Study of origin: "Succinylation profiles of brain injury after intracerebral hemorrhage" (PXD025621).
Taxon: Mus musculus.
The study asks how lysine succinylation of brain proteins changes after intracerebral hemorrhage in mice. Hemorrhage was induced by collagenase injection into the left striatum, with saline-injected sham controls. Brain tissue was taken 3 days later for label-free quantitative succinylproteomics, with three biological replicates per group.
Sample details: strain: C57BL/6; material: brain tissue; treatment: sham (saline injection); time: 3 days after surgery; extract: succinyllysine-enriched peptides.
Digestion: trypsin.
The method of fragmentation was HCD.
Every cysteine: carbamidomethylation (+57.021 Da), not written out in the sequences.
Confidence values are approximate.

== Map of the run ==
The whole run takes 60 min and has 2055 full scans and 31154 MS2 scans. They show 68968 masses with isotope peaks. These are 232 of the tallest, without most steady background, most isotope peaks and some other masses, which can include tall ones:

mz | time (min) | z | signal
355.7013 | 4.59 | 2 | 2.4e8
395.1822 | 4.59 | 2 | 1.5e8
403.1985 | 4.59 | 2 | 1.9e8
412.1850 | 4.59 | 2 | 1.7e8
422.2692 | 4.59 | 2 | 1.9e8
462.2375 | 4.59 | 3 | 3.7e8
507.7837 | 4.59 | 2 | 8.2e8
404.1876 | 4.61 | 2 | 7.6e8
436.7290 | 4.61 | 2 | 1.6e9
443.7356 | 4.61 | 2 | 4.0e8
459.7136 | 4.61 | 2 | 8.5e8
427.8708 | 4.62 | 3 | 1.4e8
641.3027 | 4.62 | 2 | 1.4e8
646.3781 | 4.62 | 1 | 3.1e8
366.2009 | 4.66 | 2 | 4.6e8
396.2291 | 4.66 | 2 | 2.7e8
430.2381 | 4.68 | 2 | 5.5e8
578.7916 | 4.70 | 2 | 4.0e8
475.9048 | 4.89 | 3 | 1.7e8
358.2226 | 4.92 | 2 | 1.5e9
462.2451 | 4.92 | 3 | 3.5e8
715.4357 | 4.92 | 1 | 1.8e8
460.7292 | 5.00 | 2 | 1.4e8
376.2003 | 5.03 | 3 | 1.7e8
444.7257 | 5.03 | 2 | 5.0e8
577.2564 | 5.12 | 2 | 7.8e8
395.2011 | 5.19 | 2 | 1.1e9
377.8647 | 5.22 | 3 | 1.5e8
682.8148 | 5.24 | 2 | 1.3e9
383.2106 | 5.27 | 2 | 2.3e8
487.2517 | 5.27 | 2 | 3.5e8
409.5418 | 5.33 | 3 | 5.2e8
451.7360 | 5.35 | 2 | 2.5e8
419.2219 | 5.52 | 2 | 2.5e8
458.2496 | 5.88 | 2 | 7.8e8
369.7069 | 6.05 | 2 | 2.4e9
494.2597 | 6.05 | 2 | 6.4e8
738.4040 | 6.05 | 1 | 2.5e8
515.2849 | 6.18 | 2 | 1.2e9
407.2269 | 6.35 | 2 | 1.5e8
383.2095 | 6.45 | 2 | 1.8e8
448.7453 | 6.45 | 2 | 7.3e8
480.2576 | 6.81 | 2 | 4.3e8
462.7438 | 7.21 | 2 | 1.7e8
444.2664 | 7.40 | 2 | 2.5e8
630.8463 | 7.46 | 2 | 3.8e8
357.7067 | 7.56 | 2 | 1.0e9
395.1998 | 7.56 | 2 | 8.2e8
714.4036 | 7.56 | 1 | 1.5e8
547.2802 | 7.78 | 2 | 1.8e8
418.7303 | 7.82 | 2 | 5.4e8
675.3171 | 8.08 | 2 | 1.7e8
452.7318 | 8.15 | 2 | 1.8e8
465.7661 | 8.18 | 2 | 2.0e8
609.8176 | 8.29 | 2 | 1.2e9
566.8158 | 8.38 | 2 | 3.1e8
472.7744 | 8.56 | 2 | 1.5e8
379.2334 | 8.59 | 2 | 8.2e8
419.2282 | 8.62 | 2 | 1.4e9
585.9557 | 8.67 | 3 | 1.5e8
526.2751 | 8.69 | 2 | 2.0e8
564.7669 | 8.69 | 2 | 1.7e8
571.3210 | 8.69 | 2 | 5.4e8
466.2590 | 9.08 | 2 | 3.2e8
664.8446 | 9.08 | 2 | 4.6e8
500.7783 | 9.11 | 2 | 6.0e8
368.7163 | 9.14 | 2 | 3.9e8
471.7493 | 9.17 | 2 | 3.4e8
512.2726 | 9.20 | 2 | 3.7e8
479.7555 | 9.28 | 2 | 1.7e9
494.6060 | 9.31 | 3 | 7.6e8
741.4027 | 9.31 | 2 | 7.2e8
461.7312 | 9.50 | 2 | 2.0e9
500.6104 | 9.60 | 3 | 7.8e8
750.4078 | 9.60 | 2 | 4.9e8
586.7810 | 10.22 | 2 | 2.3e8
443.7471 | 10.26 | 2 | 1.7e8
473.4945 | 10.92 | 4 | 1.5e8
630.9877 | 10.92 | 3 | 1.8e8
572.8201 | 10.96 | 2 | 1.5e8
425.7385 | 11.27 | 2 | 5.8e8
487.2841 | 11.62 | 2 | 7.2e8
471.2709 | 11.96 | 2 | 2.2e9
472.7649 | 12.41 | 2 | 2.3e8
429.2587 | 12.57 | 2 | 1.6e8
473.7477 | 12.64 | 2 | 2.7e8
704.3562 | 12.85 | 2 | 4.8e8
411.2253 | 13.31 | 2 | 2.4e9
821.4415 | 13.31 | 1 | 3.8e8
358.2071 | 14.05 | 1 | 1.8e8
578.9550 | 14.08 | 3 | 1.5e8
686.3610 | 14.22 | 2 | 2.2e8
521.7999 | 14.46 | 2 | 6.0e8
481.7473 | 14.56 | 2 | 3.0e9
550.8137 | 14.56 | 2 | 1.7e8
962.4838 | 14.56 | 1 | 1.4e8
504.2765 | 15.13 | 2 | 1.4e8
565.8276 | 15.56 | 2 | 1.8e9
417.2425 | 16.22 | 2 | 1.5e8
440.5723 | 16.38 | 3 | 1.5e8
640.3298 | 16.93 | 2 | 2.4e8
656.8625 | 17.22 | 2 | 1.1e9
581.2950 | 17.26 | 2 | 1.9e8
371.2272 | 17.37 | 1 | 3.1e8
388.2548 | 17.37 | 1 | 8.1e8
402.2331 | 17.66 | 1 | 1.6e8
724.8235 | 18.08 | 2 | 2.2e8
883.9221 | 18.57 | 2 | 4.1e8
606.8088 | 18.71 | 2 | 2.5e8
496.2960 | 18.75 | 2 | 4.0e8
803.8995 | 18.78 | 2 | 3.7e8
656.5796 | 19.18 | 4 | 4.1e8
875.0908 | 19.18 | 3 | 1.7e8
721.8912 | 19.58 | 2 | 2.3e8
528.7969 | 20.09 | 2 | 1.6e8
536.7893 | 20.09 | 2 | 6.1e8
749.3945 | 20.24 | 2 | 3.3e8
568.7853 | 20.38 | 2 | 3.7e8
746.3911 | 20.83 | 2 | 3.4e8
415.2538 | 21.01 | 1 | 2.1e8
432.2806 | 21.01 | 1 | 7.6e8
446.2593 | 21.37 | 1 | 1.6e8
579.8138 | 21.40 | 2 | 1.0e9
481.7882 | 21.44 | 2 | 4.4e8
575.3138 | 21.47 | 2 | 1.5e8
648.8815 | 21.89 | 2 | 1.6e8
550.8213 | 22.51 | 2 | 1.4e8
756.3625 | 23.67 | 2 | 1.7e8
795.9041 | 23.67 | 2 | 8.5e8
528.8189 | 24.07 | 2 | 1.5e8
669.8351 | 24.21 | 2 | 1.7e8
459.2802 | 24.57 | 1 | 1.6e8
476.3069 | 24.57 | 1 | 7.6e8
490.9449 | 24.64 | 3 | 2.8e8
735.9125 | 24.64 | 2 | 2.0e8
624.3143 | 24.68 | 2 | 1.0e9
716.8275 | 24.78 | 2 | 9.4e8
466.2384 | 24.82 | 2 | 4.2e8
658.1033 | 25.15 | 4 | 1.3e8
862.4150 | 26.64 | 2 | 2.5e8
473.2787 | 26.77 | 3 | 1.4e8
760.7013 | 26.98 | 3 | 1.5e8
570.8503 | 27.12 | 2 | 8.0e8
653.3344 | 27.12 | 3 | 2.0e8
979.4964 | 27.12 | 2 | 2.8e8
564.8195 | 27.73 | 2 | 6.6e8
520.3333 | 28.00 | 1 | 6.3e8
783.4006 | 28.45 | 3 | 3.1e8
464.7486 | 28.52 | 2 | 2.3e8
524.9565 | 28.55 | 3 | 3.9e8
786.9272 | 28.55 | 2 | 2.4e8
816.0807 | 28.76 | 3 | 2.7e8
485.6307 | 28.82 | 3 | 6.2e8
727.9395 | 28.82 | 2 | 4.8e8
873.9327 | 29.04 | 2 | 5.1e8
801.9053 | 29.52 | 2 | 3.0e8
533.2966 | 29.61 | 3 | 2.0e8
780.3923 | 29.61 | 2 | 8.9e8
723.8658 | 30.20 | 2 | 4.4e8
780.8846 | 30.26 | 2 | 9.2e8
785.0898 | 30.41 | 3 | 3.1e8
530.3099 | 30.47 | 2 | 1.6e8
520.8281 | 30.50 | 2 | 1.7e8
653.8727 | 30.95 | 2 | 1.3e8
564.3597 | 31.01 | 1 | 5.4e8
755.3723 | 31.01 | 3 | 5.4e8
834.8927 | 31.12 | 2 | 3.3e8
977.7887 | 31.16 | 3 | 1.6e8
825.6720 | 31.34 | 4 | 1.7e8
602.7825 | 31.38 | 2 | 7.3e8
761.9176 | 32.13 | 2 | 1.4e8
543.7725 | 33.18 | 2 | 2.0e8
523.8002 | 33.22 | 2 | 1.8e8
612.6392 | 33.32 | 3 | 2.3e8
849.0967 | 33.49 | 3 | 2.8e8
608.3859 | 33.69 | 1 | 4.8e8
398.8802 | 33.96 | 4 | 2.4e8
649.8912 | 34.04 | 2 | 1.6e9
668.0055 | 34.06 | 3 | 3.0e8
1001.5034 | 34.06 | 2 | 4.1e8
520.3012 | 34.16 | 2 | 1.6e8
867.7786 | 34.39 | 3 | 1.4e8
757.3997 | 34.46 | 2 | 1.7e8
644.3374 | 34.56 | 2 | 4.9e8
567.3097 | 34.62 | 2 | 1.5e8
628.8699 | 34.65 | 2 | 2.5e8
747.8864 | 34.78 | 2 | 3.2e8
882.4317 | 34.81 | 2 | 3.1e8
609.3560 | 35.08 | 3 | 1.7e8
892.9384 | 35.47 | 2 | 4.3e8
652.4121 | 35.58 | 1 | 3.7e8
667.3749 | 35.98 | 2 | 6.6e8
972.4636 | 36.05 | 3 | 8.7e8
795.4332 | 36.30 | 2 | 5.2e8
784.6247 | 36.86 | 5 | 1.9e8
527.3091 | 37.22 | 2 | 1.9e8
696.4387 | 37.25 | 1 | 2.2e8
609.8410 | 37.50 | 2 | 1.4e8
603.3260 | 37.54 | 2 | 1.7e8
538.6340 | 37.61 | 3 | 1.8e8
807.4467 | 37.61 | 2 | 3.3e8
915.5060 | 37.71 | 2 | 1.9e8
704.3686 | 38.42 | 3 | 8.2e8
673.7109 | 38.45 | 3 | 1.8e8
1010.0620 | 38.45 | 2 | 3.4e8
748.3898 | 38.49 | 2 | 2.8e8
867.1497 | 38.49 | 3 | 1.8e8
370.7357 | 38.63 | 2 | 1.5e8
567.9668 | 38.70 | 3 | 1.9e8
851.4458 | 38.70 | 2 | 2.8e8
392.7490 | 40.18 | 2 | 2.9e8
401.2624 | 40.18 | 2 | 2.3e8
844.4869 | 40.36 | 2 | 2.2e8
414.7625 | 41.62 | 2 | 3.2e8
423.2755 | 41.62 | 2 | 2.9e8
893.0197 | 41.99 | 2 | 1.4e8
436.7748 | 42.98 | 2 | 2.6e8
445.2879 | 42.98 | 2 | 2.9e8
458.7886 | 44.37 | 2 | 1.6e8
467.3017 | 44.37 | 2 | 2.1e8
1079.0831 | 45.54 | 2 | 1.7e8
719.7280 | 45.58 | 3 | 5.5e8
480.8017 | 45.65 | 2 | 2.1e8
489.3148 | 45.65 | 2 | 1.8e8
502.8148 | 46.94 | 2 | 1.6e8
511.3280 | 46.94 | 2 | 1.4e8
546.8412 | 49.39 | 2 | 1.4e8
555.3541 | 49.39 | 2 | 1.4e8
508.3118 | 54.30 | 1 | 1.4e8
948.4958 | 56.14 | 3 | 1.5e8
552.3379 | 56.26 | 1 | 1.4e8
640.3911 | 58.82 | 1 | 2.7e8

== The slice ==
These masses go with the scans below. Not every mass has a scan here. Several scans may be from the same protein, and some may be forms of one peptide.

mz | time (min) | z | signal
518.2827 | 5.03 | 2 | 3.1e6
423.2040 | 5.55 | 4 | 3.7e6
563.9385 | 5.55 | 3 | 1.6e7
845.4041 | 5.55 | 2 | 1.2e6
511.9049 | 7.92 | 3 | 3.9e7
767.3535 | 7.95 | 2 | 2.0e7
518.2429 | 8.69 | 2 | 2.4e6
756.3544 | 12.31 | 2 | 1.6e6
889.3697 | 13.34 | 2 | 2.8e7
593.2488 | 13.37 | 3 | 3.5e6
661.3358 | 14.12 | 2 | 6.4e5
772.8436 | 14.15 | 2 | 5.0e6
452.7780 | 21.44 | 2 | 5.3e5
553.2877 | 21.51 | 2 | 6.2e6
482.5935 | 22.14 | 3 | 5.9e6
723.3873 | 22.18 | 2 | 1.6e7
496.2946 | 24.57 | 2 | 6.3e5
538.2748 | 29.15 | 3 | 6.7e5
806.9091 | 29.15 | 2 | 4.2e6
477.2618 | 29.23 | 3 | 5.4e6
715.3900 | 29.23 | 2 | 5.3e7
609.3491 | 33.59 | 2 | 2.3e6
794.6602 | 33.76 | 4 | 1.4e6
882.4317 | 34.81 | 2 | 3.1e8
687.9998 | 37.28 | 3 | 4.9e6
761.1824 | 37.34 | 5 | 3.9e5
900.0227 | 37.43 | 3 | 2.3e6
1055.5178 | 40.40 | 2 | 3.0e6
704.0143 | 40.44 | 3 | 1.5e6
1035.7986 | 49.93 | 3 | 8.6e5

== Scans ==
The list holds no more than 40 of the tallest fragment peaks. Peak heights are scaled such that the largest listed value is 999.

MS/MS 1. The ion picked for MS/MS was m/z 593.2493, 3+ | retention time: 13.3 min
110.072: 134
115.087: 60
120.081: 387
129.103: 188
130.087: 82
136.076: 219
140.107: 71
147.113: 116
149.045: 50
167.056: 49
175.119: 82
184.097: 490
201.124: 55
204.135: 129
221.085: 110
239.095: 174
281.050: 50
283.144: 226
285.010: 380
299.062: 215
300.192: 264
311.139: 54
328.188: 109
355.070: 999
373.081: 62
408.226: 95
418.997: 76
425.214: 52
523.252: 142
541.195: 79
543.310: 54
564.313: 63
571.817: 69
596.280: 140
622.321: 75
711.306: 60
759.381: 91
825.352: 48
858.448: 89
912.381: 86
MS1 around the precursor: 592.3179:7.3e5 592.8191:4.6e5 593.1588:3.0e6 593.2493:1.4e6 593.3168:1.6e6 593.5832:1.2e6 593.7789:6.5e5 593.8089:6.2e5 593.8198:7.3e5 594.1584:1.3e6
Ion assignments: 175.119 = y1, 425.214 = y3, 596.280 = y5, 711.306 = y6, 825.352 = y7, 912.381 = y8, 311.139 = b2, 541.195 = b4, 283.144 = a2, 120.081 = immonium F, 136.076 = immonium Y
Putative peptide: FYDDPK(+100.02)SNDGNSYR (0.99)

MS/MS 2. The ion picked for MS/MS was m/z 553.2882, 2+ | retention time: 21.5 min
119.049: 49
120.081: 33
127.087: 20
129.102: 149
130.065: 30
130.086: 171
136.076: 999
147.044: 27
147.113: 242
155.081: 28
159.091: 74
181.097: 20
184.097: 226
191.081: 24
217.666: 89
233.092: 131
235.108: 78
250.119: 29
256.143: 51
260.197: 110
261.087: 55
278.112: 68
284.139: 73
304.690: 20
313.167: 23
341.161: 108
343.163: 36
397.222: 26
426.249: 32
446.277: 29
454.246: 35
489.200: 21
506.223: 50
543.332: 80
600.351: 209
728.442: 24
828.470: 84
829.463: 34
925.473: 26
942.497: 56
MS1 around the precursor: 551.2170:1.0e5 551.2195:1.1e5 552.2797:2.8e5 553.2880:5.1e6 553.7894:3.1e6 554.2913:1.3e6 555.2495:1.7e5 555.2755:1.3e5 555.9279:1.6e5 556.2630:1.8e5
Ion assignments: 147.113 = y1, 260.197 = y2, 446.277 = y3, 543.332 = y4, 600.351 = y5, 828.470 = y6, 942.497 = y7, 278.112 = b2, 506.223 = b3, 129.102 = y1-H2O, 130.086 = y1-NH3, 925.473 = y7-NH3, 261.087 = b2-NH3, 489.200 = b3-NH3, 250.119 = a2, 127.087 = int GP-CO, 155.081 = int GP, 256.143 = int PW-CO, 284.139 = int PW, 341.161 = int GPW, 343.163 = int NK(+100.02), 397.222 = int PWL, 454.246 = int GPWL, 136.076 = immonium Y, 159.091 = immonium W
Putative peptide: YNK(+100.02)GPWLK (0.99)

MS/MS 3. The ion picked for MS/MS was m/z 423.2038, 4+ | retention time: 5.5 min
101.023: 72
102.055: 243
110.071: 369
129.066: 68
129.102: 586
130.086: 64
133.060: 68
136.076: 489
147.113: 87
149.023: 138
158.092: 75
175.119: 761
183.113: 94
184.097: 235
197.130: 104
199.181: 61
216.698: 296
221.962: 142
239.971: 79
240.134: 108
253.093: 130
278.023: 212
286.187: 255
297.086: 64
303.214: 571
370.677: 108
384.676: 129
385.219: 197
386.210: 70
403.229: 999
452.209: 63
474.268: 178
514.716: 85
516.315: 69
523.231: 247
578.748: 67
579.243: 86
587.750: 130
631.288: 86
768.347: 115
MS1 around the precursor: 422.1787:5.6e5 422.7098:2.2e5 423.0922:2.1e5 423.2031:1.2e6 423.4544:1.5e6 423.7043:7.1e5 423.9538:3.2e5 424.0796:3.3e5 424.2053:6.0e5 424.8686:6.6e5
Ion assignments: 175.119 = y1, 403.229 = y2, 516.315 = y3, 631.288 = b5, 768.347 = b6, 384.676 = b6++, 523.231 = b8++, 587.750 = b9++, 158.092 = y1-NH3, 385.219 = y2-H2O, 240.134 = b2-NH3, 514.716 = b8-NH3++, 578.748 = b9-H2O++, 579.243 = b9-NH3++, 253.093 = int DH, 102.055 = immonium E, 110.071 = immonium H, 136.076 = immonium Y
Putative peptide: KQCVDHYNEIK(+100.02)R (0.99)

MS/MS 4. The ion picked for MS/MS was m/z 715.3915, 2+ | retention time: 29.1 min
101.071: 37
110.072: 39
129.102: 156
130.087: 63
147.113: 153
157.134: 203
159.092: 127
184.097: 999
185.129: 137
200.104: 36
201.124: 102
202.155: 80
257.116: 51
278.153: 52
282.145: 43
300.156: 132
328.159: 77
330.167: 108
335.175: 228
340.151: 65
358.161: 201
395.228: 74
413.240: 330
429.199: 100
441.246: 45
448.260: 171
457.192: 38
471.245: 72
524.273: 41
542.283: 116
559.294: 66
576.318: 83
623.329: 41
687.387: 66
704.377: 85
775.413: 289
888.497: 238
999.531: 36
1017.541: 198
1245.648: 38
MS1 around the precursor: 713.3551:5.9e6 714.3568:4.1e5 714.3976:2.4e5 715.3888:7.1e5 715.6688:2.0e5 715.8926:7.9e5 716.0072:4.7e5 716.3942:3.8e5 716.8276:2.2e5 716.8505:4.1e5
Ion assignments: 147.113 = y1, 278.153 = y2, 335.175 = y3, 448.260 = y4, 576.318 = y5, 704.377 = y6, 775.413 = y7, 888.497 = y8, 1017.541 = y9, 1245.648 = y10, 623.329 = y10++, 185.129 = b2, 413.240 = b3, 542.283 = b4, 129.102 = y1-H2O, 130.087 = y1-NH3, 559.294 = y5-NH3, 999.531 = y9-H2O, 395.228 = b3-H2O, 524.273 = b4-H2O, 157.134 = a2, 200.104 = int AQ, 300.156 = int AK(+100.02), 330.167 = int K(+100.02)E-CO, 340.151 = int K(+100.02)E-H2O, 358.161 = int K(+100.02)E, 429.199 = int AK(+100.02)E, 441.246 = int IAQQ, 471.245 = int K(+100.02)EI, 101.071 = immonium Q
Putative peptide: LAK(+100.02)EIAQQLGMK (0.99)

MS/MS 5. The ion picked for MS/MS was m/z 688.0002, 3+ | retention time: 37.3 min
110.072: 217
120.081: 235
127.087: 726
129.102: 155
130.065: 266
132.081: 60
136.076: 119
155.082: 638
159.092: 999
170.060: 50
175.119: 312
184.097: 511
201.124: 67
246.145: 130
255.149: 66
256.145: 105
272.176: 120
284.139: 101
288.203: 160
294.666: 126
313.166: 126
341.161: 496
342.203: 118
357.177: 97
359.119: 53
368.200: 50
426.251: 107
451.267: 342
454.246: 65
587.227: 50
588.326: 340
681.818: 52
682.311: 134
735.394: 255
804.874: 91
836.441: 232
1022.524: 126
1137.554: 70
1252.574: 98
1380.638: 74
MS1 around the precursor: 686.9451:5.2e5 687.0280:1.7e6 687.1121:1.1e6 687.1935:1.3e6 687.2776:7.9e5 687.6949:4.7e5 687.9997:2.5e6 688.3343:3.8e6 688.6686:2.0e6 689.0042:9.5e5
Ion assignments: 175.119 = y1, 288.203 = y2, 451.267 = y3, 588.326 = y4, 294.666 = y4++, 735.394 = y5, 368.200 = y5++, 836.441 = y6, 1022.524 = y7, 1137.554 = y8, 1252.574 = y9, 1380.638 = y10, 804.874 = y11++, 155.082 = b2, 341.161 = b3, 454.246 = b4, 681.818 = y10-H2O++, 127.087 = a2, 313.166 = a3, 426.251 = a4, 256.145 = int PW-CO, 284.139 = int PW, 342.203 = int LK(+100.02), 357.177 = int K(+100.02)Q, 359.119 = int QDD, 587.227 = int K(+100.02)QDD, 110.072 = immonium H, 120.081 = immonium F, 136.076 = immonium Y, 159.092 = immonium W
Putative peptide: GPWLK(+100.02)QDDWTFHYLR (0.99)

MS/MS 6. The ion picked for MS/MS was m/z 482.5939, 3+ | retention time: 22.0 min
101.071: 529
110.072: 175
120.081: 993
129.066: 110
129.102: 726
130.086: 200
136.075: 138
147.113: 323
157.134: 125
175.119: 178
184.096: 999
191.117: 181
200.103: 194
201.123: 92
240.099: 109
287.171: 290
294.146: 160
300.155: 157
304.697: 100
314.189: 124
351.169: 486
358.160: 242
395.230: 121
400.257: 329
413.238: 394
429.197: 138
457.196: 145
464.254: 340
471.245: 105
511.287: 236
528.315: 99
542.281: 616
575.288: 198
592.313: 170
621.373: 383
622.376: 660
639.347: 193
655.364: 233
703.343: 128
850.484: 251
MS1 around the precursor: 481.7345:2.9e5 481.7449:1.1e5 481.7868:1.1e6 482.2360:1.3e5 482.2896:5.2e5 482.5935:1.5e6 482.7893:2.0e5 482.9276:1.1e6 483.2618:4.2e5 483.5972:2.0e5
Against scan 4, this peptide measures about 15.99 Da heavier. Shared peaks include that scan's b3, b4 and y1. Shifted by that mass: scan 4's y2 to 294.146, y3 to 351.169, y4 to 464.254, y5 to 592.313.
Ion assignments: 147.113 = y1, 294.146 = y2, 351.169 = y3, 464.254 = y4, 592.313 = y5, 413.238 = b3, 542.281 = b4, 655.364 = b5, 129.102 = y1-H2O, 130.086 = y1-NH3, 287.171 = y3-CH4SO, 400.257 = y4-CH4SO, 528.315 = y5-CH4SO, 575.288 = y5-NH3, 703.343 = y6-NH3, 395.230 = b3-H2O, 157.134 = a2, 429.197 = int AK(+100.02)E, 471.245 = int K(+100.02)EI, 101.071 = immonium Q
Putative peptide: LAK(+100.02)EIAQQLGM(+15.99)K (0.99)

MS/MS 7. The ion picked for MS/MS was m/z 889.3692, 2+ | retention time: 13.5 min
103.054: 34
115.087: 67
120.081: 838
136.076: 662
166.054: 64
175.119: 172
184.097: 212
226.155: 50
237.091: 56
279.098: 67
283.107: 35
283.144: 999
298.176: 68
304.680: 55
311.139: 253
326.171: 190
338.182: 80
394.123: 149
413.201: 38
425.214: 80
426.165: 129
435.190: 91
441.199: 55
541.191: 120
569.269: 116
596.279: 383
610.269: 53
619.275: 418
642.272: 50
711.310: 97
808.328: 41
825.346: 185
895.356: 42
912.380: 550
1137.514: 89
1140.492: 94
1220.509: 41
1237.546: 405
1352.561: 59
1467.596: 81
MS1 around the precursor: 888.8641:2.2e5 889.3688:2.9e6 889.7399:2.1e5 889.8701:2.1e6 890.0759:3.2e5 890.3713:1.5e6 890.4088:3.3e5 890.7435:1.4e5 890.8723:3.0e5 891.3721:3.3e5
The same neutral mass as scan 1, at another charge and at about the same time. Shared peaks include scan 1's b2, b4, y1, y3, y5, y6, y7 and y8.
Ion assignments: 175.119 = y1, 338.182 = y2, 425.214 = y3, 596.279 = y5, 711.310 = y6, 825.346 = y7, 912.380 = y8, 1140.492 = y9, 1237.546 = y10, 619.275 = y10++, 1352.561 = y11, 1467.596 = y12, 311.139 = b2, 426.165 = b3, 541.191 = b4, 808.328 = y7-NH3, 895.356 = y8-NH3, 1220.509 = y10-NH3, 610.269 = y10-H2O++, 283.144 = a2, 279.098 = int YD, 298.176 = int PK(+100.02)-CO, 326.171 = int PK(+100.02), 394.123 = int YDD, 413.201 = int PK(+100.02)S, 441.199 = int DPK(+100.02), 642.272 = int PK(+100.02)SND, 120.081 = immonium F, 136.076 = immonium Y
Putative peptide: FYDDPK(+100.02)SNDGNSYR (0.99)

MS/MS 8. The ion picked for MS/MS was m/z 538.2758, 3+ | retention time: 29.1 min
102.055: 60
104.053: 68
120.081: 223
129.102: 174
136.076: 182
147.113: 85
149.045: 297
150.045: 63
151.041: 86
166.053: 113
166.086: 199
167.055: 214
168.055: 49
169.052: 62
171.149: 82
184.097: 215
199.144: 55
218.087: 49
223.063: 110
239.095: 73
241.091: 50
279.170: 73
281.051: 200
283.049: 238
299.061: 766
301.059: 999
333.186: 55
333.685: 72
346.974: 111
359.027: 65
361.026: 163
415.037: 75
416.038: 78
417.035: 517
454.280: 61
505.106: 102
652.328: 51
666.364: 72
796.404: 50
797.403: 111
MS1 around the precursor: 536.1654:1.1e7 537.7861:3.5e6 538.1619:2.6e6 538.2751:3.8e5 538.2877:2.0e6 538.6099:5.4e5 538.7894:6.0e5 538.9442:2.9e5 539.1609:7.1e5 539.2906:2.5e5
Ion assignments: 147.113 = y1, 652.328 = y4, 199.144 = b2, 129.102 = y1-H2O, 171.149 = a2, 102.055 = immonium E, 136.076 = immonium Y
Putative peptide: VVEDIEYLK(+100.02)YNK (0.85)

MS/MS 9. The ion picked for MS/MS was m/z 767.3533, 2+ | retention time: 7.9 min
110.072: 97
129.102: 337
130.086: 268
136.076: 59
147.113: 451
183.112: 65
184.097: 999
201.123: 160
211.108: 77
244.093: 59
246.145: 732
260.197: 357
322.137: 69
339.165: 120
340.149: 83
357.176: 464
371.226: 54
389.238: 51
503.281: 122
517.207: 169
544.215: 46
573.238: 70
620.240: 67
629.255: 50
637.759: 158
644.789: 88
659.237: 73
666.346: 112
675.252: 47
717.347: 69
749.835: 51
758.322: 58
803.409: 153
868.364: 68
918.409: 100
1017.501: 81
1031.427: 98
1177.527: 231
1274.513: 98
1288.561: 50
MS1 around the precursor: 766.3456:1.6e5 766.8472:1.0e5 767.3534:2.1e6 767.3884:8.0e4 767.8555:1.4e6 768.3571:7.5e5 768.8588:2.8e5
Ion assignments: 147.113 = y1, 260.197 = y2, 389.238 = y3, 503.281 = y4, 666.346 = y5, 803.409 = y6, 1017.501 = y8, 1177.527 = y9, 357.176 = b2, 517.207 = b3, 868.364 = b6, 1031.427 = b7, 573.238 = b8++, 1274.513 = b9, 637.759 = b9++, 129.102 = y1-H2O, 130.086 = y1-NH3, 371.226 = y3-H2O, 1288.561 = y10-NH3, 644.789 = y10-NH3++, 339.165 = b2-H2O, 340.149 = b2-NH3, 201.123 = a1, 244.093 = int NE, 544.215 = int HYNE, 110.072 = immonium H, 136.076 = immonium Y
Putative peptide: K(+100.02)QCVDHYNEIK (0.99)

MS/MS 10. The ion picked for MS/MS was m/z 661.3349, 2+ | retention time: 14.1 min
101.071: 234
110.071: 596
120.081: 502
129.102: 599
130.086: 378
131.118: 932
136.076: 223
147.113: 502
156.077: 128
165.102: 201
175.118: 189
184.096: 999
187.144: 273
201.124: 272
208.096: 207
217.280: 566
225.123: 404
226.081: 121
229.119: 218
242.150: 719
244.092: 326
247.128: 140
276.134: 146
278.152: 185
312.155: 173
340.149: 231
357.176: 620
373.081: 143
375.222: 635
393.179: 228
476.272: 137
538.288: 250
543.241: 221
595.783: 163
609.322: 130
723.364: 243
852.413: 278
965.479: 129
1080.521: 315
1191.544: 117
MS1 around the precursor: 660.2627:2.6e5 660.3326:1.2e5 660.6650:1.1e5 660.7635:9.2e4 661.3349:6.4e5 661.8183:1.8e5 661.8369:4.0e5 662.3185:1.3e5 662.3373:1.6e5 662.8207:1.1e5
Ion assignments: 147.113 = y1, 375.222 = y2, 538.288 = y3, 609.322 = y4, 723.364 = y5, 852.413 = y6, 965.479 = y7, 1080.521 = y8, 242.150 = b2, 357.176 = b3, 129.102 = y1-H2O, 130.086 = y1-NH3, 1191.544 = y9-NH3, 595.783 = y9-H2O++, 225.123 = b2-NH3, 340.149 = b3-NH3, 201.124 = int DI-CO, 229.119 = int DI, 244.092 = int QD, 101.071 = immonium Q, 136.076 = immonium Y
Putative peptide: LQDIENAYK(+100.02)K (0.90)

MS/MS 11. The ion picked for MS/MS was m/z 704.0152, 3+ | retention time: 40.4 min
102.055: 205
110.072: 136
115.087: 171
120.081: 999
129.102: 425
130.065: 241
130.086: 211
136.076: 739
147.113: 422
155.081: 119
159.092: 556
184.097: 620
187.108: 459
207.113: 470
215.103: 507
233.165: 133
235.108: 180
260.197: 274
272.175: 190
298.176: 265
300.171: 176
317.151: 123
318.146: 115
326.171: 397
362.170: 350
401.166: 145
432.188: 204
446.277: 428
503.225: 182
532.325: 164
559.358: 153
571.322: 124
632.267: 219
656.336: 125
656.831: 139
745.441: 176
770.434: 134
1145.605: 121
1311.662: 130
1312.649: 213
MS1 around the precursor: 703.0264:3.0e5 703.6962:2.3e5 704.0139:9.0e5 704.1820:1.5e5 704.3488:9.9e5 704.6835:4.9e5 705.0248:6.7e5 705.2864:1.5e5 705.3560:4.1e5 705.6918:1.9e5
Ion assignments: 147.113 = y1, 260.197 = y2, 446.277 = y3, 559.358 = y4, 745.441 = y5, 1145.605 = y8, 235.108 = b2, 129.102 = y1-H2O, 130.086 = y1-NH3, 207.113 = a2, 318.146 = int PGY, 401.166 = int GDK(+100.02), 432.188 = int PGYN, 503.225 = int PGYNA, 632.267 = int PGYNAE, 102.055 = immonium E, 136.076 = immonium Y, 159.092 = immonium W
Putative peptide: YAPGYNAEVGDK(+100.02)WIWLK (0.90)

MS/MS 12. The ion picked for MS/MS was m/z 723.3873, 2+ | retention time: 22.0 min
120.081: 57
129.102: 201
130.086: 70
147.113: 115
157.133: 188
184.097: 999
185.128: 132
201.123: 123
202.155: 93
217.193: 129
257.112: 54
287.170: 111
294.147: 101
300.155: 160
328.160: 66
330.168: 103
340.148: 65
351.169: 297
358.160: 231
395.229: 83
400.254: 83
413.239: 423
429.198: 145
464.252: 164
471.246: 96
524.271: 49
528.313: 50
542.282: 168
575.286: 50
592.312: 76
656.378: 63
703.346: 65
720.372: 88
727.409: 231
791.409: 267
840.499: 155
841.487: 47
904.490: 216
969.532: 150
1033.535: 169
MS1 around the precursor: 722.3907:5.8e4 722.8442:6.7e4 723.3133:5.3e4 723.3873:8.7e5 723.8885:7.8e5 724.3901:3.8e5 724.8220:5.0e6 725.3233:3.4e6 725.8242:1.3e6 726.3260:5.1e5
The same neutral mass as scan 6, at another charge and at about the same time. The peaks in common include that scan's b3, b4, y1, y2, y3, y4 and y5.
Ion assignments: 147.113 = y1, 294.147 = y2, 351.169 = y3, 464.252 = y4, 592.312 = y5, 720.372 = y6, 791.409 = y7, 904.490 = y8, 1033.535 = y9, 185.128 = b2, 413.239 = b3, 542.282 = b4, 129.102 = y1-H2O, 130.086 = y1-NH3, 287.170 = y3-CH4SO, 400.254 = y4-CH4SO, 528.313 = y5-CH4SO, 575.286 = y5-NH3, 703.346 = y6-NH3, 727.409 = y7-CH4SO, 840.499 = y8-CH4SO, 969.532 = y9-CH4SO, 395.229 = b3-H2O, 524.271 = b4-H2O, 157.133 = a2, 300.155 = int AK(+100.02), 328.160 = int AQQ, 330.168 = int K(+100.02)E-CO, 340.148 = int K(+100.02)E-H2O, 358.160 = int K(+100.02)E, 429.198 = int AK(+100.02)E, 471.246 = int K(+100.02)EI
Putative peptide: LAK(+100.02)EIAQQLGM(+15.99)K (0.99)

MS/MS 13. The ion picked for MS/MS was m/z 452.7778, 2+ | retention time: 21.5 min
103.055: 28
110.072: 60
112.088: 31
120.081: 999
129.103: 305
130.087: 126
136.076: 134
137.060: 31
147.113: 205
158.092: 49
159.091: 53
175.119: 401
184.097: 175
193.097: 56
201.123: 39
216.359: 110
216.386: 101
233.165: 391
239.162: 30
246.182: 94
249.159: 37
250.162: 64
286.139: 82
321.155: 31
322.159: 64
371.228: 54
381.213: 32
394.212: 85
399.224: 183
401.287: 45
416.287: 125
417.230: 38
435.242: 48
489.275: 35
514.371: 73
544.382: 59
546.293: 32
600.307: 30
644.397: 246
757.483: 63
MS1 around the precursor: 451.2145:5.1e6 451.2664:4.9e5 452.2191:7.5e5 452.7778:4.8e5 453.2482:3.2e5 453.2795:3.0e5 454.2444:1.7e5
Ion assignments: 147.113 = y1, 246.182 = y2, 416.287 = y4, 644.397 = y5, 757.483 = y6, 489.275 = b3, 546.293 = b4, 129.103 = y1-H2O, 130.087 = y1-NH3, 233.165 = a2, 286.139 = int K(+100.02)G, 399.224 = int IK(+100.02)G, 120.081 = immonium F
Putative peptide: FIK(+100.02)GIVK (0.65); or FLIDIGVK (0.25)
Another sequence also explains some of the peaks.

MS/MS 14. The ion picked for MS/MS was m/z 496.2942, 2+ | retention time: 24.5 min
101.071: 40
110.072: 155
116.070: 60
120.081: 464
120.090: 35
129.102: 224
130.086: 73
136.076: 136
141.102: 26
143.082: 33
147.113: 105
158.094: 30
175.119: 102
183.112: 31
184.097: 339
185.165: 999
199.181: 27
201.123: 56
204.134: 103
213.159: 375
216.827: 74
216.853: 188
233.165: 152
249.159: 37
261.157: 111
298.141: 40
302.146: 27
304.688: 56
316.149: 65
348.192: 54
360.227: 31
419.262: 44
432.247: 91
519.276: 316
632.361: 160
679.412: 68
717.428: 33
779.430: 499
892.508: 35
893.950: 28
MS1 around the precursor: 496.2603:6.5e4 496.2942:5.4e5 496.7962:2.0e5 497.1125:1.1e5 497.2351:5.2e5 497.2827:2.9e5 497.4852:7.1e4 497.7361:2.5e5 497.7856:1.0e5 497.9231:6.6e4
Ion assignments: 147.113 = y1, 204.134 = y2, 432.247 = y3, 519.276 = y4, 632.361 = y5, 779.430 = y6, 892.508 = y7, 213.159 = b2, 360.227 = b3, 129.102 = y1-H2O, 130.086 = y1-NH3, 185.165 = a2, 183.112 = int LS-H2O, 201.123 = int LS, 233.165 = int IF-CO, 261.157 = int IF, 298.141 = int SK(+100.02)-H2O, 316.149 = int SK(+100.02), 348.192 = int FLS, 120.081 = immonium F
Putative peptide: VIFLSK(+100.02)GK (0.99)

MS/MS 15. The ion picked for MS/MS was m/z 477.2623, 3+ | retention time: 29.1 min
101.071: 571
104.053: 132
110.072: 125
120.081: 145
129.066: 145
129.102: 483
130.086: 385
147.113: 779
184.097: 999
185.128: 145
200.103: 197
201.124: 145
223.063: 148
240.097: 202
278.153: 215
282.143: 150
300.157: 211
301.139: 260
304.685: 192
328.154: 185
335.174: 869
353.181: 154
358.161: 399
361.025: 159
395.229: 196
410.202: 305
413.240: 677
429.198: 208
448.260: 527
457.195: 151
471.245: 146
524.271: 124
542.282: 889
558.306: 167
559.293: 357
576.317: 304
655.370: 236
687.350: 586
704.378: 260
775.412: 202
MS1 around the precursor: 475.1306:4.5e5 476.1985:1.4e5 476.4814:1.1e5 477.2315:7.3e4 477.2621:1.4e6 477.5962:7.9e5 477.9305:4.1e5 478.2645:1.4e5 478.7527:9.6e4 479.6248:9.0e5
The same neutral mass as scan 4, in a different charge state and at about the same time. Shared peaks include scan 4's b4, y1, y2, y3, y4, y5, y6 and y7.
Ion assignments: 147.113 = y1, 278.153 = y2, 335.174 = y3, 448.260 = y4, 576.317 = y5, 704.378 = y6, 775.412 = y7, 185.128 = b2, 413.240 = b3, 542.282 = b4, 655.370 = b5, 129.102 = y1-H2O, 130.086 = y1-NH3, 559.293 = y5-NH3, 687.350 = y6-NH3, 395.229 = b3-H2O, 524.271 = b4-H2O, 200.103 = int AQ, 300.157 = int AK(+100.02), 358.161 = int K(+100.02)E, 429.198 = int AK(+100.02)E, 471.245 = int K(+100.02)EI, 101.071 = immonium Q, 104.053 = immonium M
Putative peptide: LAK(+100.02)EIAQQLGMK (0.99)

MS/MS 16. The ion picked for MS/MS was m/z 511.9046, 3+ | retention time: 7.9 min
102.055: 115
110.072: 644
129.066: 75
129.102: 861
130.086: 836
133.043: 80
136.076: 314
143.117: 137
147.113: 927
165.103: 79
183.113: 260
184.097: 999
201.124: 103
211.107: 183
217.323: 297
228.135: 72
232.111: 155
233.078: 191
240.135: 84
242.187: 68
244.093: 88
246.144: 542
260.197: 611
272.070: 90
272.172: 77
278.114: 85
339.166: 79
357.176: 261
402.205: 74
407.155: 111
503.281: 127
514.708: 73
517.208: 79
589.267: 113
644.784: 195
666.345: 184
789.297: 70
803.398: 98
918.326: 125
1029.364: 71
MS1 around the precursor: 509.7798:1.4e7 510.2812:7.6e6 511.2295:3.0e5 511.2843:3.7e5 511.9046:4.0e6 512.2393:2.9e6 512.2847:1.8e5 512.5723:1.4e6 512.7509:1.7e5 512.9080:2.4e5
The same neutral mass as scan 9, in a different charge state and at about the same time. Shared peaks include scan 9's b2, b3, y1, y2, y4, y5 and y6.
Ion assignments: 147.113 = y1, 260.197 = y2, 503.281 = y4, 666.345 = y5, 803.398 = y6, 402.205 = y6++, 589.267 = y9++, 357.176 = b2, 517.208 = b3, 129.102 = y1-H2O, 130.086 = y1-NH3, 242.187 = y2-H2O, 644.784 = y10-NH3++, 339.166 = b2-H2O, 201.124 = a1, 244.093 = int NE, 278.114 = int YN, 407.155 = int YNE, 102.055 = immonium E, 110.072 = immonium H, 133.043 = immonium C(cam), 136.076 = immonium Y
Putative peptide: K(+100.02)QCVDHYNEIK (0.99)

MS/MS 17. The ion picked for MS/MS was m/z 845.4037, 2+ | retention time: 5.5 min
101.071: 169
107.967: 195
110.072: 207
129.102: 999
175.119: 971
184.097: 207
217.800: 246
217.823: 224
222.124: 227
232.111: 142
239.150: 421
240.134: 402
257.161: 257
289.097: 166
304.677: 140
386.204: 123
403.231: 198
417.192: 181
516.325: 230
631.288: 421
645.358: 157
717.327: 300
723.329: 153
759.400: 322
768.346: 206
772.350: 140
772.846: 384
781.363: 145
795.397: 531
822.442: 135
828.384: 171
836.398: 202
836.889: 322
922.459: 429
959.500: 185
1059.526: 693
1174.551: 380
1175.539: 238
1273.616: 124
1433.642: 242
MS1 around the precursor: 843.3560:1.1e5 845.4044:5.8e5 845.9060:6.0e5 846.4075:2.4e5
Same neutral mass as scan 3, in a different charge state and at about the same time. Recurring here: that scan's b5, b6, y1 and y2.
Ion assignments: 175.119 = y1, 403.231 = y2, 645.358 = y4, 759.400 = y5, 922.459 = y6, 1059.526 = y7, 1174.551 = y8, 1273.616 = y9, 1433.642 = y10, 717.327 = y10++, 781.363 = y11++, 257.161 = b2, 417.192 = b3, 631.288 = b5, 768.346 = b6, 386.204 = y2-NH3, 772.350 = y11-H2O++, 772.846 = y11-NH3++, 239.150 = b2-H2O, 240.134 = b2-NH3, 836.398 = precursor-H2O++, 836.889 = precursor-NH3++, 289.097 = int QC, 101.071 = immonium Q, 110.072 = immonium H
Putative peptide: KQCVDHYNEIK(+100.02)R (0.99)

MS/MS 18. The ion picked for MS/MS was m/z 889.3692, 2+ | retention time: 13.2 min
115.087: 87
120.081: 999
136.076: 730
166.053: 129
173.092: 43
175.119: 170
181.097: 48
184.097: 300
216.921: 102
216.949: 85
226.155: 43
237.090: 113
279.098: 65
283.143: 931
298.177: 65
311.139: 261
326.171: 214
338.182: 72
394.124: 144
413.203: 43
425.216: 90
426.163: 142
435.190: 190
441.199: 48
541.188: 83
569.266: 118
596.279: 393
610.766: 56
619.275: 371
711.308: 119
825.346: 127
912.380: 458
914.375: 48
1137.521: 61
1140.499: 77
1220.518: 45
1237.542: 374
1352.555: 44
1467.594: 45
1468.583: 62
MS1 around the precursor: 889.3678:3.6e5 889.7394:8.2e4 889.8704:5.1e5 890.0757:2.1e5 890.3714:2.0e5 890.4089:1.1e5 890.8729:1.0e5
Same precursor as scan 7 and at about the same time. Shared peaks include scan 7's y6, y7, y8, y9, y10, y10++, y11 and y12.
Ion assignments: 175.119 = y1, 338.182 = y2, 425.216 = y3, 596.279 = y5, 711.308 = y6, 825.346 = y7, 912.380 = y8, 1140.499 = y9, 1237.542 = y10, 619.275 = y10++, 1352.555 = y11, 1467.594 = y12, 311.139 = b2, 426.163 = b3, 541.188 = b4, 1220.518 = y10-NH3, 610.766 = y10-NH3++, 283.143 = a2, 279.098 = int YD, 298.177 = int PK(+100.02)-CO, 326.171 = int PK(+100.02), 394.124 = int YDD, 413.203 = int PK(+100.02)S, 441.199 = int DPK(+100.02), 120.081 = immonium F, 136.076 = immonium Y
Putative peptide: FYDDPK(+100.02)SNDGNSYR (0.99)

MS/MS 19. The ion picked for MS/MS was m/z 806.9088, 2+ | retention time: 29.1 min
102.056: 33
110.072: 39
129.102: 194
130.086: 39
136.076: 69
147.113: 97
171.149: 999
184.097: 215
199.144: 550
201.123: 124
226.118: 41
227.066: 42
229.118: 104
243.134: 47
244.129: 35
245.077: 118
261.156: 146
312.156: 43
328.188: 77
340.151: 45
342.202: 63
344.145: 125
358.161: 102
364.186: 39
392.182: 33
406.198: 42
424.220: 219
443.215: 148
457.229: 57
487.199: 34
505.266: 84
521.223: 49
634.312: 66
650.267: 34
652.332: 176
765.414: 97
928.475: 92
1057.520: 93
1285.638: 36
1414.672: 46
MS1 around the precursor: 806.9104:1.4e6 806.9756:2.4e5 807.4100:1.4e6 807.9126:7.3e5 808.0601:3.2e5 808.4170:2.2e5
Same neutral mass as scan 8, at another charge and at about the same time. Shared peaks include that scan's b2, y1 and y4.
Ion assignments: 147.113 = y1, 261.156 = y2, 424.220 = y3, 652.332 = y4, 765.414 = y5, 928.475 = y6, 1057.520 = y7, 1285.638 = y9, 1414.672 = y10, 199.144 = b2, 328.188 = b3, 443.215 = b4, 129.102 = y1-H2O, 130.086 = y1-NH3, 244.129 = y2-NH3, 634.312 = y9-H2O++, 171.149 = a2, 201.123 = int VE-CO, 227.066 = int ED-H2O, 229.118 = int VE, 243.134 = int IE, 245.077 = int ED, 340.151 = int EDI-H2O, 342.202 = int LK(+100.02), 344.145 = int VED, 358.161 = int EDI, 364.186 = int K(+100.02)Y-CO, 392.182 = int K(+100.02)Y, 406.198 = int IEY, 457.229 = int VEDI, 505.266 = int YLK(+100.02), 521.223 = int DIEY, 102.056 = immonium E, 136.076 = immonium Y
Putative peptide: VVEDIEYLK(+100.02)YNK (0.99)

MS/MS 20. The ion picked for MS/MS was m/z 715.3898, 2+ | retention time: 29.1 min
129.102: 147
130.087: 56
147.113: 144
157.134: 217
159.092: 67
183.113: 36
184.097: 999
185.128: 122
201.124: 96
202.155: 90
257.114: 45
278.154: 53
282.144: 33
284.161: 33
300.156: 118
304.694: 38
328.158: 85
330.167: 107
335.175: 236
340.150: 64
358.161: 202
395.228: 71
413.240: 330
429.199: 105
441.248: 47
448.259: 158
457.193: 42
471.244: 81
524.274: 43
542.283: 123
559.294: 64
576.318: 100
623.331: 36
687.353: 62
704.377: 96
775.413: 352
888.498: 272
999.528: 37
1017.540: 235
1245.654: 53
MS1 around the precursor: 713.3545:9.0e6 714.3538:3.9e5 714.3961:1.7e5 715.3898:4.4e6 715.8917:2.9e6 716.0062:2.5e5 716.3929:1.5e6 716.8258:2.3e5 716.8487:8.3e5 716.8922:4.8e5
Same neutral mass as scan 15, in a different charge state and at about the same time. Recurring here: scan 15's b4, y1, y2, y3, y4, y5, y6 and y7.
Ion assignments: 147.113 = y1, 278.154 = y2, 335.175 = y3, 448.259 = y4, 576.318 = y5, 704.377 = y6, 775.413 = y7, 888.498 = y8, 1017.540 = y9, 1245.654 = y10, 623.331 = y10++, 185.128 = b2, 413.240 = b3, 542.283 = b4, 129.102 = y1-H2O, 130.087 = y1-NH3, 559.294 = y5-NH3, 687.353 = y6-NH3, 999.528 = y9-H2O, 395.228 = b3-H2O, 524.274 = b4-H2O, 157.134 = a2, 300.156 = int AK(+100.02), 330.167 = int K(+100.02)E-CO, 340.150 = int K(+100.02)E-H2O, 358.161 = int K(+100.02)E, 429.199 = int AK(+100.02)E, 441.248 = int IAQQ, 471.244 = int K(+100.02)EI
Putative peptide: LAK(+100.02)EIAQQLGMK (0.99)

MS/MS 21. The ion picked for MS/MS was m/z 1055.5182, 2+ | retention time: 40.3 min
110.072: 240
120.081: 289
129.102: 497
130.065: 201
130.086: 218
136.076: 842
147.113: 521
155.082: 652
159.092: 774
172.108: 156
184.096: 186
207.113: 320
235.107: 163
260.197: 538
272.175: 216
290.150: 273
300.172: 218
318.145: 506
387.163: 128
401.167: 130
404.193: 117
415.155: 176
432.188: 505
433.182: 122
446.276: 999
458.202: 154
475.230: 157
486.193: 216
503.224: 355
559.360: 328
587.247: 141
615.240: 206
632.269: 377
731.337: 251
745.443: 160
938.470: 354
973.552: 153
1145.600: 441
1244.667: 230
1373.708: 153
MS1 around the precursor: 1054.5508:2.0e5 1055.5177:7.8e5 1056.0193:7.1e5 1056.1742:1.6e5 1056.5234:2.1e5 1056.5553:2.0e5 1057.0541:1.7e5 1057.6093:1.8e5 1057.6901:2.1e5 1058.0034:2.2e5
The same neutral mass as scan 11, at another charge and at about the same time. Shared peaks include that scan's b2, y1, y2, y3, y4, y5 and y8.
Ion assignments: 147.113 = y1, 260.197 = y2, 446.276 = y3, 559.360 = y4, 745.443 = y5, 973.552 = y6, 1145.600 = y8, 1244.667 = y9, 1373.708 = y10, 938.470 = y15++, 235.107 = b2, 129.102 = y1-H2O, 130.086 = y1-NH3, 207.113 = a2, 155.082 = int PG, 272.175 = int WI-CO, 300.172 = int WI, 318.145 = int PGY, 401.167 = int GDK(+100.02), 432.188 = int PGYN, 503.224 = int PGYNA, 587.247 = int GDK(+100.02)W, 632.269 = int PGYNAE, 136.076 = immonium Y, 159.092 = immonium W
Putative peptide: YAPGYNAEVGDK(+100.02)WIWLK (0.98)

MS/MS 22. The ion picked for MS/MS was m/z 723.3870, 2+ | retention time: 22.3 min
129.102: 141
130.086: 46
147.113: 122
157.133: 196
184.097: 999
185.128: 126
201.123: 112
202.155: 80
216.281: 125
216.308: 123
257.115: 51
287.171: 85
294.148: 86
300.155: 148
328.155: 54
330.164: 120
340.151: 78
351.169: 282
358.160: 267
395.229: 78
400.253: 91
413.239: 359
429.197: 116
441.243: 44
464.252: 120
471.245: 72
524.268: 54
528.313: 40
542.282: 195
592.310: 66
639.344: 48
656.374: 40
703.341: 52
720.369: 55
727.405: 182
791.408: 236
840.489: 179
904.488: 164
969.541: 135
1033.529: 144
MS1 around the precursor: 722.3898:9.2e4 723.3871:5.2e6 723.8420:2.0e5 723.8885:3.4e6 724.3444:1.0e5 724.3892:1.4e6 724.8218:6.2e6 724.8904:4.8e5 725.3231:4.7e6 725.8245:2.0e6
The same neutral mass as scan 6, at another charge and at about the same time. The peaks in common include that scan's b3, b4, y1, y2, y3, y4 and y5.
Ion assignments: 147.113 = y1, 294.148 = y2, 351.169 = y3, 464.252 = y4, 592.310 = y5, 720.369 = y6, 791.408 = y7, 904.488 = y8, 1033.529 = y9, 185.128 = b2, 413.239 = b3, 542.282 = b4, 129.102 = y1-H2O, 130.086 = y1-NH3, 287.171 = y3-CH4SO, 400.253 = y4-CH4SO, 528.313 = y5-CH4SO, 656.374 = y6-CH4SO, 703.341 = y6-NH3, 727.405 = y7-CH4SO, 840.489 = y8-CH4SO, 395.229 = b3-H2O, 524.268 = b4-H2O, 157.133 = a2, 300.155 = int AK(+100.02), 330.164 = int K(+100.02)E-CO, 340.151 = int K(+100.02)E-H2O, 358.160 = int K(+100.02)E, 429.197 = int AK(+100.02)E, 441.243 = int IAQQ, 471.245 = int K(+100.02)EI
Putative peptide: LAK(+100.02)EIAQQLGM(+15.99)K (0.99)

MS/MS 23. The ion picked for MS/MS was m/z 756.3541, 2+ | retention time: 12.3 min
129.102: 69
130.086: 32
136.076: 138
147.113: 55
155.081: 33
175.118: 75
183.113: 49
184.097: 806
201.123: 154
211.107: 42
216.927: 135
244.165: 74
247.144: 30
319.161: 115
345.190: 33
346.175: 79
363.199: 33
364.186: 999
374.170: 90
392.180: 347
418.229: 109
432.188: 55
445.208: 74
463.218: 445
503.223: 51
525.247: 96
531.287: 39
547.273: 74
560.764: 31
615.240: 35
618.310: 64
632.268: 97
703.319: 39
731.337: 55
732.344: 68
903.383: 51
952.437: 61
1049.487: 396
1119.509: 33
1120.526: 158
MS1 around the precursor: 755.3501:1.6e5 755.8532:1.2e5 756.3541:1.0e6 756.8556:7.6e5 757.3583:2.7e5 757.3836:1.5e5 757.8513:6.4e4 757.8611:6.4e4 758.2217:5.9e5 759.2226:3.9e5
Ion assignments: 147.113 = y1, 319.161 = y3, 418.229 = y4, 547.273 = y5, 618.310 = y6, 732.344 = y7, 952.437 = y9, 1049.487 = y10, 525.247 = y10++, 1120.526 = y11, 560.764 = y11++, 392.180 = b2, 463.218 = b3, 129.102 = y1-H2O, 130.086 = y1-NH3, 374.170 = b2-H2O, 445.208 = b3-H2O, 201.123 = a1, 364.186 = a2, 155.081 = int PG, 432.188 = int PGYN, 503.223 = int PGYNA, 632.268 = int PGYNAE, 136.076 = immonium Y
Putative peptide: K(+100.02)YAPGYNAEVGDK (0.99)

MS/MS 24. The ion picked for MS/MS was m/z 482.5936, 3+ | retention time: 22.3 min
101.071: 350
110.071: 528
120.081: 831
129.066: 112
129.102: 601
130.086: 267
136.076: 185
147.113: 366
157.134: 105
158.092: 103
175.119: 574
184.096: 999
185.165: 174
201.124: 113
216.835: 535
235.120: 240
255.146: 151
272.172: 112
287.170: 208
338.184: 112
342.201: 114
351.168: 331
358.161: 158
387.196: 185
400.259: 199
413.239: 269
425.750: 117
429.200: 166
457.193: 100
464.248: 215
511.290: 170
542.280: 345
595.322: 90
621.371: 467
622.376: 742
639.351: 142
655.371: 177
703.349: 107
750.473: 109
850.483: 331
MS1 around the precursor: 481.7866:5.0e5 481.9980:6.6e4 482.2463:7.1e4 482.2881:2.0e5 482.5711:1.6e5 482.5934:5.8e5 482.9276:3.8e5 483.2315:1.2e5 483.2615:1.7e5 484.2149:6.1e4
The same neutral mass as scan 22, in a different charge state and at about the same time. The peaks in common include that scan's b3, b4, y1, y3 and y4.
Ion assignments: 147.113 = y1, 351.168 = y3, 464.248 = y4, 413.239 = b3, 542.280 = b4, 655.371 = b5, 129.102 = y1-H2O, 130.086 = y1-NH3, 287.170 = y3-CH4SO, 703.349 = y6-NH3, 157.134 = a2, 101.071 = immonium Q
Putative peptide: LAK(+100.02)EIAQQLGM(+15.99)K (0.99)

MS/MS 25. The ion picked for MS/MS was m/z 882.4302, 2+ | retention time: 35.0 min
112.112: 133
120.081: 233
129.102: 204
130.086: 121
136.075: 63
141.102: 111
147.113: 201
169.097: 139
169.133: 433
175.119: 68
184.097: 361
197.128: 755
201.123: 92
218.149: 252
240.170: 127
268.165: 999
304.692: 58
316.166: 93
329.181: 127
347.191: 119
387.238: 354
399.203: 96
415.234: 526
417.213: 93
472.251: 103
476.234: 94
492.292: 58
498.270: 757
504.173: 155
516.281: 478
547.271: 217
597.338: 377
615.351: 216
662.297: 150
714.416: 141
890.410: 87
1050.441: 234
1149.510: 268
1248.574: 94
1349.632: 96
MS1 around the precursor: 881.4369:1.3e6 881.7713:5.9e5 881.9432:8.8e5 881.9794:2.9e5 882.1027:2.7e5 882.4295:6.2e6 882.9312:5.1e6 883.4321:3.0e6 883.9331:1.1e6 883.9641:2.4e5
Ion assignments: -
Putative peptide: unknown

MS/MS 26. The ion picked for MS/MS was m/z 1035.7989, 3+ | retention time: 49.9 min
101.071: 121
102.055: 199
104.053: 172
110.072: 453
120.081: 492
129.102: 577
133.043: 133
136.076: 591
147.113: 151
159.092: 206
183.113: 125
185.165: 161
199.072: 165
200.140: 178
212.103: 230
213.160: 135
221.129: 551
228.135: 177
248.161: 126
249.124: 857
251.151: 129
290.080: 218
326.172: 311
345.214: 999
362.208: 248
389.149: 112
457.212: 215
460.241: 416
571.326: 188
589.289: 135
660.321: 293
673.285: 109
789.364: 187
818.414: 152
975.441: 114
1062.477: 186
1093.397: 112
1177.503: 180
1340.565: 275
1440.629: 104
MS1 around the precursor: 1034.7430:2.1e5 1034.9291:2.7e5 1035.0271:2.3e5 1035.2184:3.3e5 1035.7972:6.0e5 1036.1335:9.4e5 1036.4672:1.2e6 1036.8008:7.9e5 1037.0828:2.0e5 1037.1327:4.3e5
Ion assignments: 147.113 = y1, 248.161 = y2, 345.214 = y3, 460.241 = y4, 589.289 = y5, 660.321 = y6, 789.364 = y7, 975.441 = y8, 1062.477 = y9, 1177.503 = y10, 1340.565 = y11, 249.124 = b2, 362.208 = b3, 818.414 = b6, 129.102 = y1-H2O, 221.129 = a2, 185.165 = int VL-CO, 213.160 = int VL, 290.080 = int CE, 326.172 = int PK(+100.02), 389.149 = int CEV, 457.212 = int PK(+100.02)M, 673.285 = int PK(+100.02)MSE, 102.055 = immonium E, 104.053 = immonium M, 120.081 = immonium F, 133.043 = immonium C(cam), 136.076 = immonium Y, 159.092 = immonium W
Putative peptide: TFLPK(+100.02)MSEMCEVLVYDSWEAEDPTK (0.99)

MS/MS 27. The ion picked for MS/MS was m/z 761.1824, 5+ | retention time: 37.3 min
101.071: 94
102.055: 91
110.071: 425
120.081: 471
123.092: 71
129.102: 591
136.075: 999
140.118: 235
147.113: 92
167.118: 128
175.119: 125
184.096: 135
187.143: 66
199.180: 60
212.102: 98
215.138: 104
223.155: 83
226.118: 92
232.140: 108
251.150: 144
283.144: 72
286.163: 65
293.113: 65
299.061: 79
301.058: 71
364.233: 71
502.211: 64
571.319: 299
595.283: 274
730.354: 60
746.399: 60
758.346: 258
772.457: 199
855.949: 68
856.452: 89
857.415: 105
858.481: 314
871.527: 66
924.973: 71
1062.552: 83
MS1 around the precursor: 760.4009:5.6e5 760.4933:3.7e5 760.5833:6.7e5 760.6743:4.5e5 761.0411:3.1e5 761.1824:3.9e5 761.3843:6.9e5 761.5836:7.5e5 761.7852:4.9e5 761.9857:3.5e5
Ion assignments: 175.119 = y1, 858.481 = y7, 855.949 = y15++, 1062.552 = y18++, 746.399 = y19+++, 595.283 = b5, 758.346 = b6, 857.415 = b7, 730.354 = a6, 187.143 = int TL-CO, 215.138 = int TL, 223.155 = int LH-CO, 251.150 = int LH, 101.071 = immonium Q, 102.055 = immonium E, 110.071 = immonium H, 136.075 = immonium Y, 856.452 = y15++ isotope
Putative peptide: HTLDQYVESDYTLLYLHHGLTSDNKPSLSWLR (0.90)

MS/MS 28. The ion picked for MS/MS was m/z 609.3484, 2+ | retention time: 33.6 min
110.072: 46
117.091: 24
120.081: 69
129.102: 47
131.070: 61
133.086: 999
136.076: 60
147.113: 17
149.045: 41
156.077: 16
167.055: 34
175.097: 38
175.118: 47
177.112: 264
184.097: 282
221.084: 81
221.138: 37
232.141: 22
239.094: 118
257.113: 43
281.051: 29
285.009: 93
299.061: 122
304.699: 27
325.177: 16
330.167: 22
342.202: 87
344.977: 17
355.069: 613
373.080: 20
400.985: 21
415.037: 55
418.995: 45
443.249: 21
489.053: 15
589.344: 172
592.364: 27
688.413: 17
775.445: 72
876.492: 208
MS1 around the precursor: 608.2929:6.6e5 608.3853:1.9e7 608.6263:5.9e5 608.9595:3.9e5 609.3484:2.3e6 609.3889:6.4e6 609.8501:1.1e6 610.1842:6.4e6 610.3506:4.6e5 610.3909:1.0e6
Ion assignments: 175.118 = y1, 232.141 = y2, 589.344 = y5, 688.413 = y6, 775.445 = y7, 876.492 = y8, 342.202 = b2, 443.249 = b3, 325.177 = b2-NH3, 120.081 = immonium F
Putative peptide: LK(+100.02)TSVPFLGR (0.99)

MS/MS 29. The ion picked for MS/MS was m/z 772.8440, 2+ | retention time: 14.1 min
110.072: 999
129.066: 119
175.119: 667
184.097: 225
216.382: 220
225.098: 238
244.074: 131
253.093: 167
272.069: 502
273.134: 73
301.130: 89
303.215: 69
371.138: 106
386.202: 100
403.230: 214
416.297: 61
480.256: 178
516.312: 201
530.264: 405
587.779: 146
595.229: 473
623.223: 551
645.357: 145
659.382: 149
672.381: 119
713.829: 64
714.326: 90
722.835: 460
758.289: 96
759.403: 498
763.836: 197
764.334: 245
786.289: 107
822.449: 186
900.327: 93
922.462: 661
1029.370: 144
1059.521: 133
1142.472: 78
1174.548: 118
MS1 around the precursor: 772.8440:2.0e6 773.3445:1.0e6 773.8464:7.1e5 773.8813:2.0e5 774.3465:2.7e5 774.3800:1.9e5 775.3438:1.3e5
Against scan 3, the neutral mass is about 145.11 Da lighter. Recurring here: scan 3's y1, y2 and y3. Moved by the same mass: that scan's b6 to 623.223 (b5 here).
Ion assignments: 175.119 = y1, 403.230 = y2, 516.312 = y3, 645.357 = y4, 759.403 = y5, 922.462 = y6, 1059.521 = y7, 530.264 = y7++, 1174.548 = y8, 587.779 = y8++, 272.069 = b2, 371.138 = b3, 623.223 = b5, 786.289 = b6, 900.327 = b7, 1029.370 = b8, 386.202 = y2-NH3, 244.074 = a2, 595.229 = a5, 758.289 = a6, 763.836 = precursor-H2O++, 764.334 = precursor-NH3++, 225.098 = int DH-CO, 253.093 = int DH, 273.134 = int HY-CO, 301.130 = int HY, 110.072 = immonium H
Putative peptide: (-17.03)-QCVDHYNEIK(+100.02)R (0.99)

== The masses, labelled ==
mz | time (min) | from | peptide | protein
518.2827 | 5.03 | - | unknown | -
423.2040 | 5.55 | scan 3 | KQCVDHYNEIK(+100.02)R | Ndufa10
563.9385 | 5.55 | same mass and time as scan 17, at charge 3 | KQCVDHYNEIK(+100.02)R | Ndufa10
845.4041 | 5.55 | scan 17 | KQCVDHYNEIK(+100.02)R | Ndufa10
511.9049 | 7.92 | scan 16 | K(+100.02)QCVDHYNEIK | Ndufa10
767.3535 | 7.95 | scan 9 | K(+100.02)QCVDHYNEIK | Ndufa10
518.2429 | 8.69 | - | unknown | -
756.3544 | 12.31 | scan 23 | K(+100.02)YAPGYNAEVGDK | Ndufa10
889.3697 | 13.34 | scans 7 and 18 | FYDDPK(+100.02)SNDGNSYR | Ndufa10
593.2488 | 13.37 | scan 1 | FYDDPK(+100.02)SNDGNSYR | Ndufa10
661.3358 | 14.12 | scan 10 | LQDIENAYK(+100.02)K | Ndufa10
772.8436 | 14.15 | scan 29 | (-17.03)-QCVDHYNEIK(+100.02)R | Ndufa10
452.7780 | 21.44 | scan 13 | FIK(+100.02)GIVK (uncertain) | Wbp2, if the peptide is right
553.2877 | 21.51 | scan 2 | YNK(+100.02)GPWLK | Ndufa10
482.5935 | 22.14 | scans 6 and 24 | LAK(+100.02)EIAQQLGM(+15.99)K | Ndufa10
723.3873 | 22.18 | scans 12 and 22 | LAK(+100.02)EIAQQLGM(+15.99)K | Ndufa10
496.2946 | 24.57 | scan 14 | VIFLSK(+100.02)GK | Wbp2
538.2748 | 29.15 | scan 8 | VVEDIEYLK(+100.02)YNK | Ndufa10
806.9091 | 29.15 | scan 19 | VVEDIEYLK(+100.02)YNK | Ndufa10
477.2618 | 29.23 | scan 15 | LAK(+100.02)EIAQQLGMK | Ndufa10
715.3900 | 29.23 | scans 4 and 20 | LAK(+100.02)EIAQQLGMK | Ndufa10
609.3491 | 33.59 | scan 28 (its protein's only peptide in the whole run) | LK(+100.02)TSVPFLGR | Sardh (rests on one peptide)
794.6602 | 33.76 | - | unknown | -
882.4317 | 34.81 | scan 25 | unknown | -
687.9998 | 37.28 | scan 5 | GPWLK(+100.02)QDDWTFHYLR | Ndufa10
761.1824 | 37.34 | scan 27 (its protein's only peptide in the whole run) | HTLDQYVESDYTLLYLHHGLTSDNKPSLSWLR | Arhgap1 (rests on one peptide)
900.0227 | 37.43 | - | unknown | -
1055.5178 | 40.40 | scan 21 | YAPGYNAEVGDK(+100.02)WIWLK | Ndufa10
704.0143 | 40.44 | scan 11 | YAPGYNAEVGDK(+100.02)WIWLK | Ndufa10
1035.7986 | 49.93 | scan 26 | TFLPK(+100.02)MSEMCEVLVYDSWEAEDPTK | Ndufa10

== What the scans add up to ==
- Scans 1, 2, 3, 4, 5, 6, 7, 8, 9, 10, 11, 12, 15, 16, 17, 18, 19, 20, 21, 22, 23, 24, 26 and 29: 12 peptides of NADH dehydrogenase [ubiquinone] 1 alpha subcomplex subunit 10, mitochondrial (Ndufa10, Q99LC3). These scans cover residues 73-84, 117-130, 181-192, 234-295 and 338-355 of its 355 residues.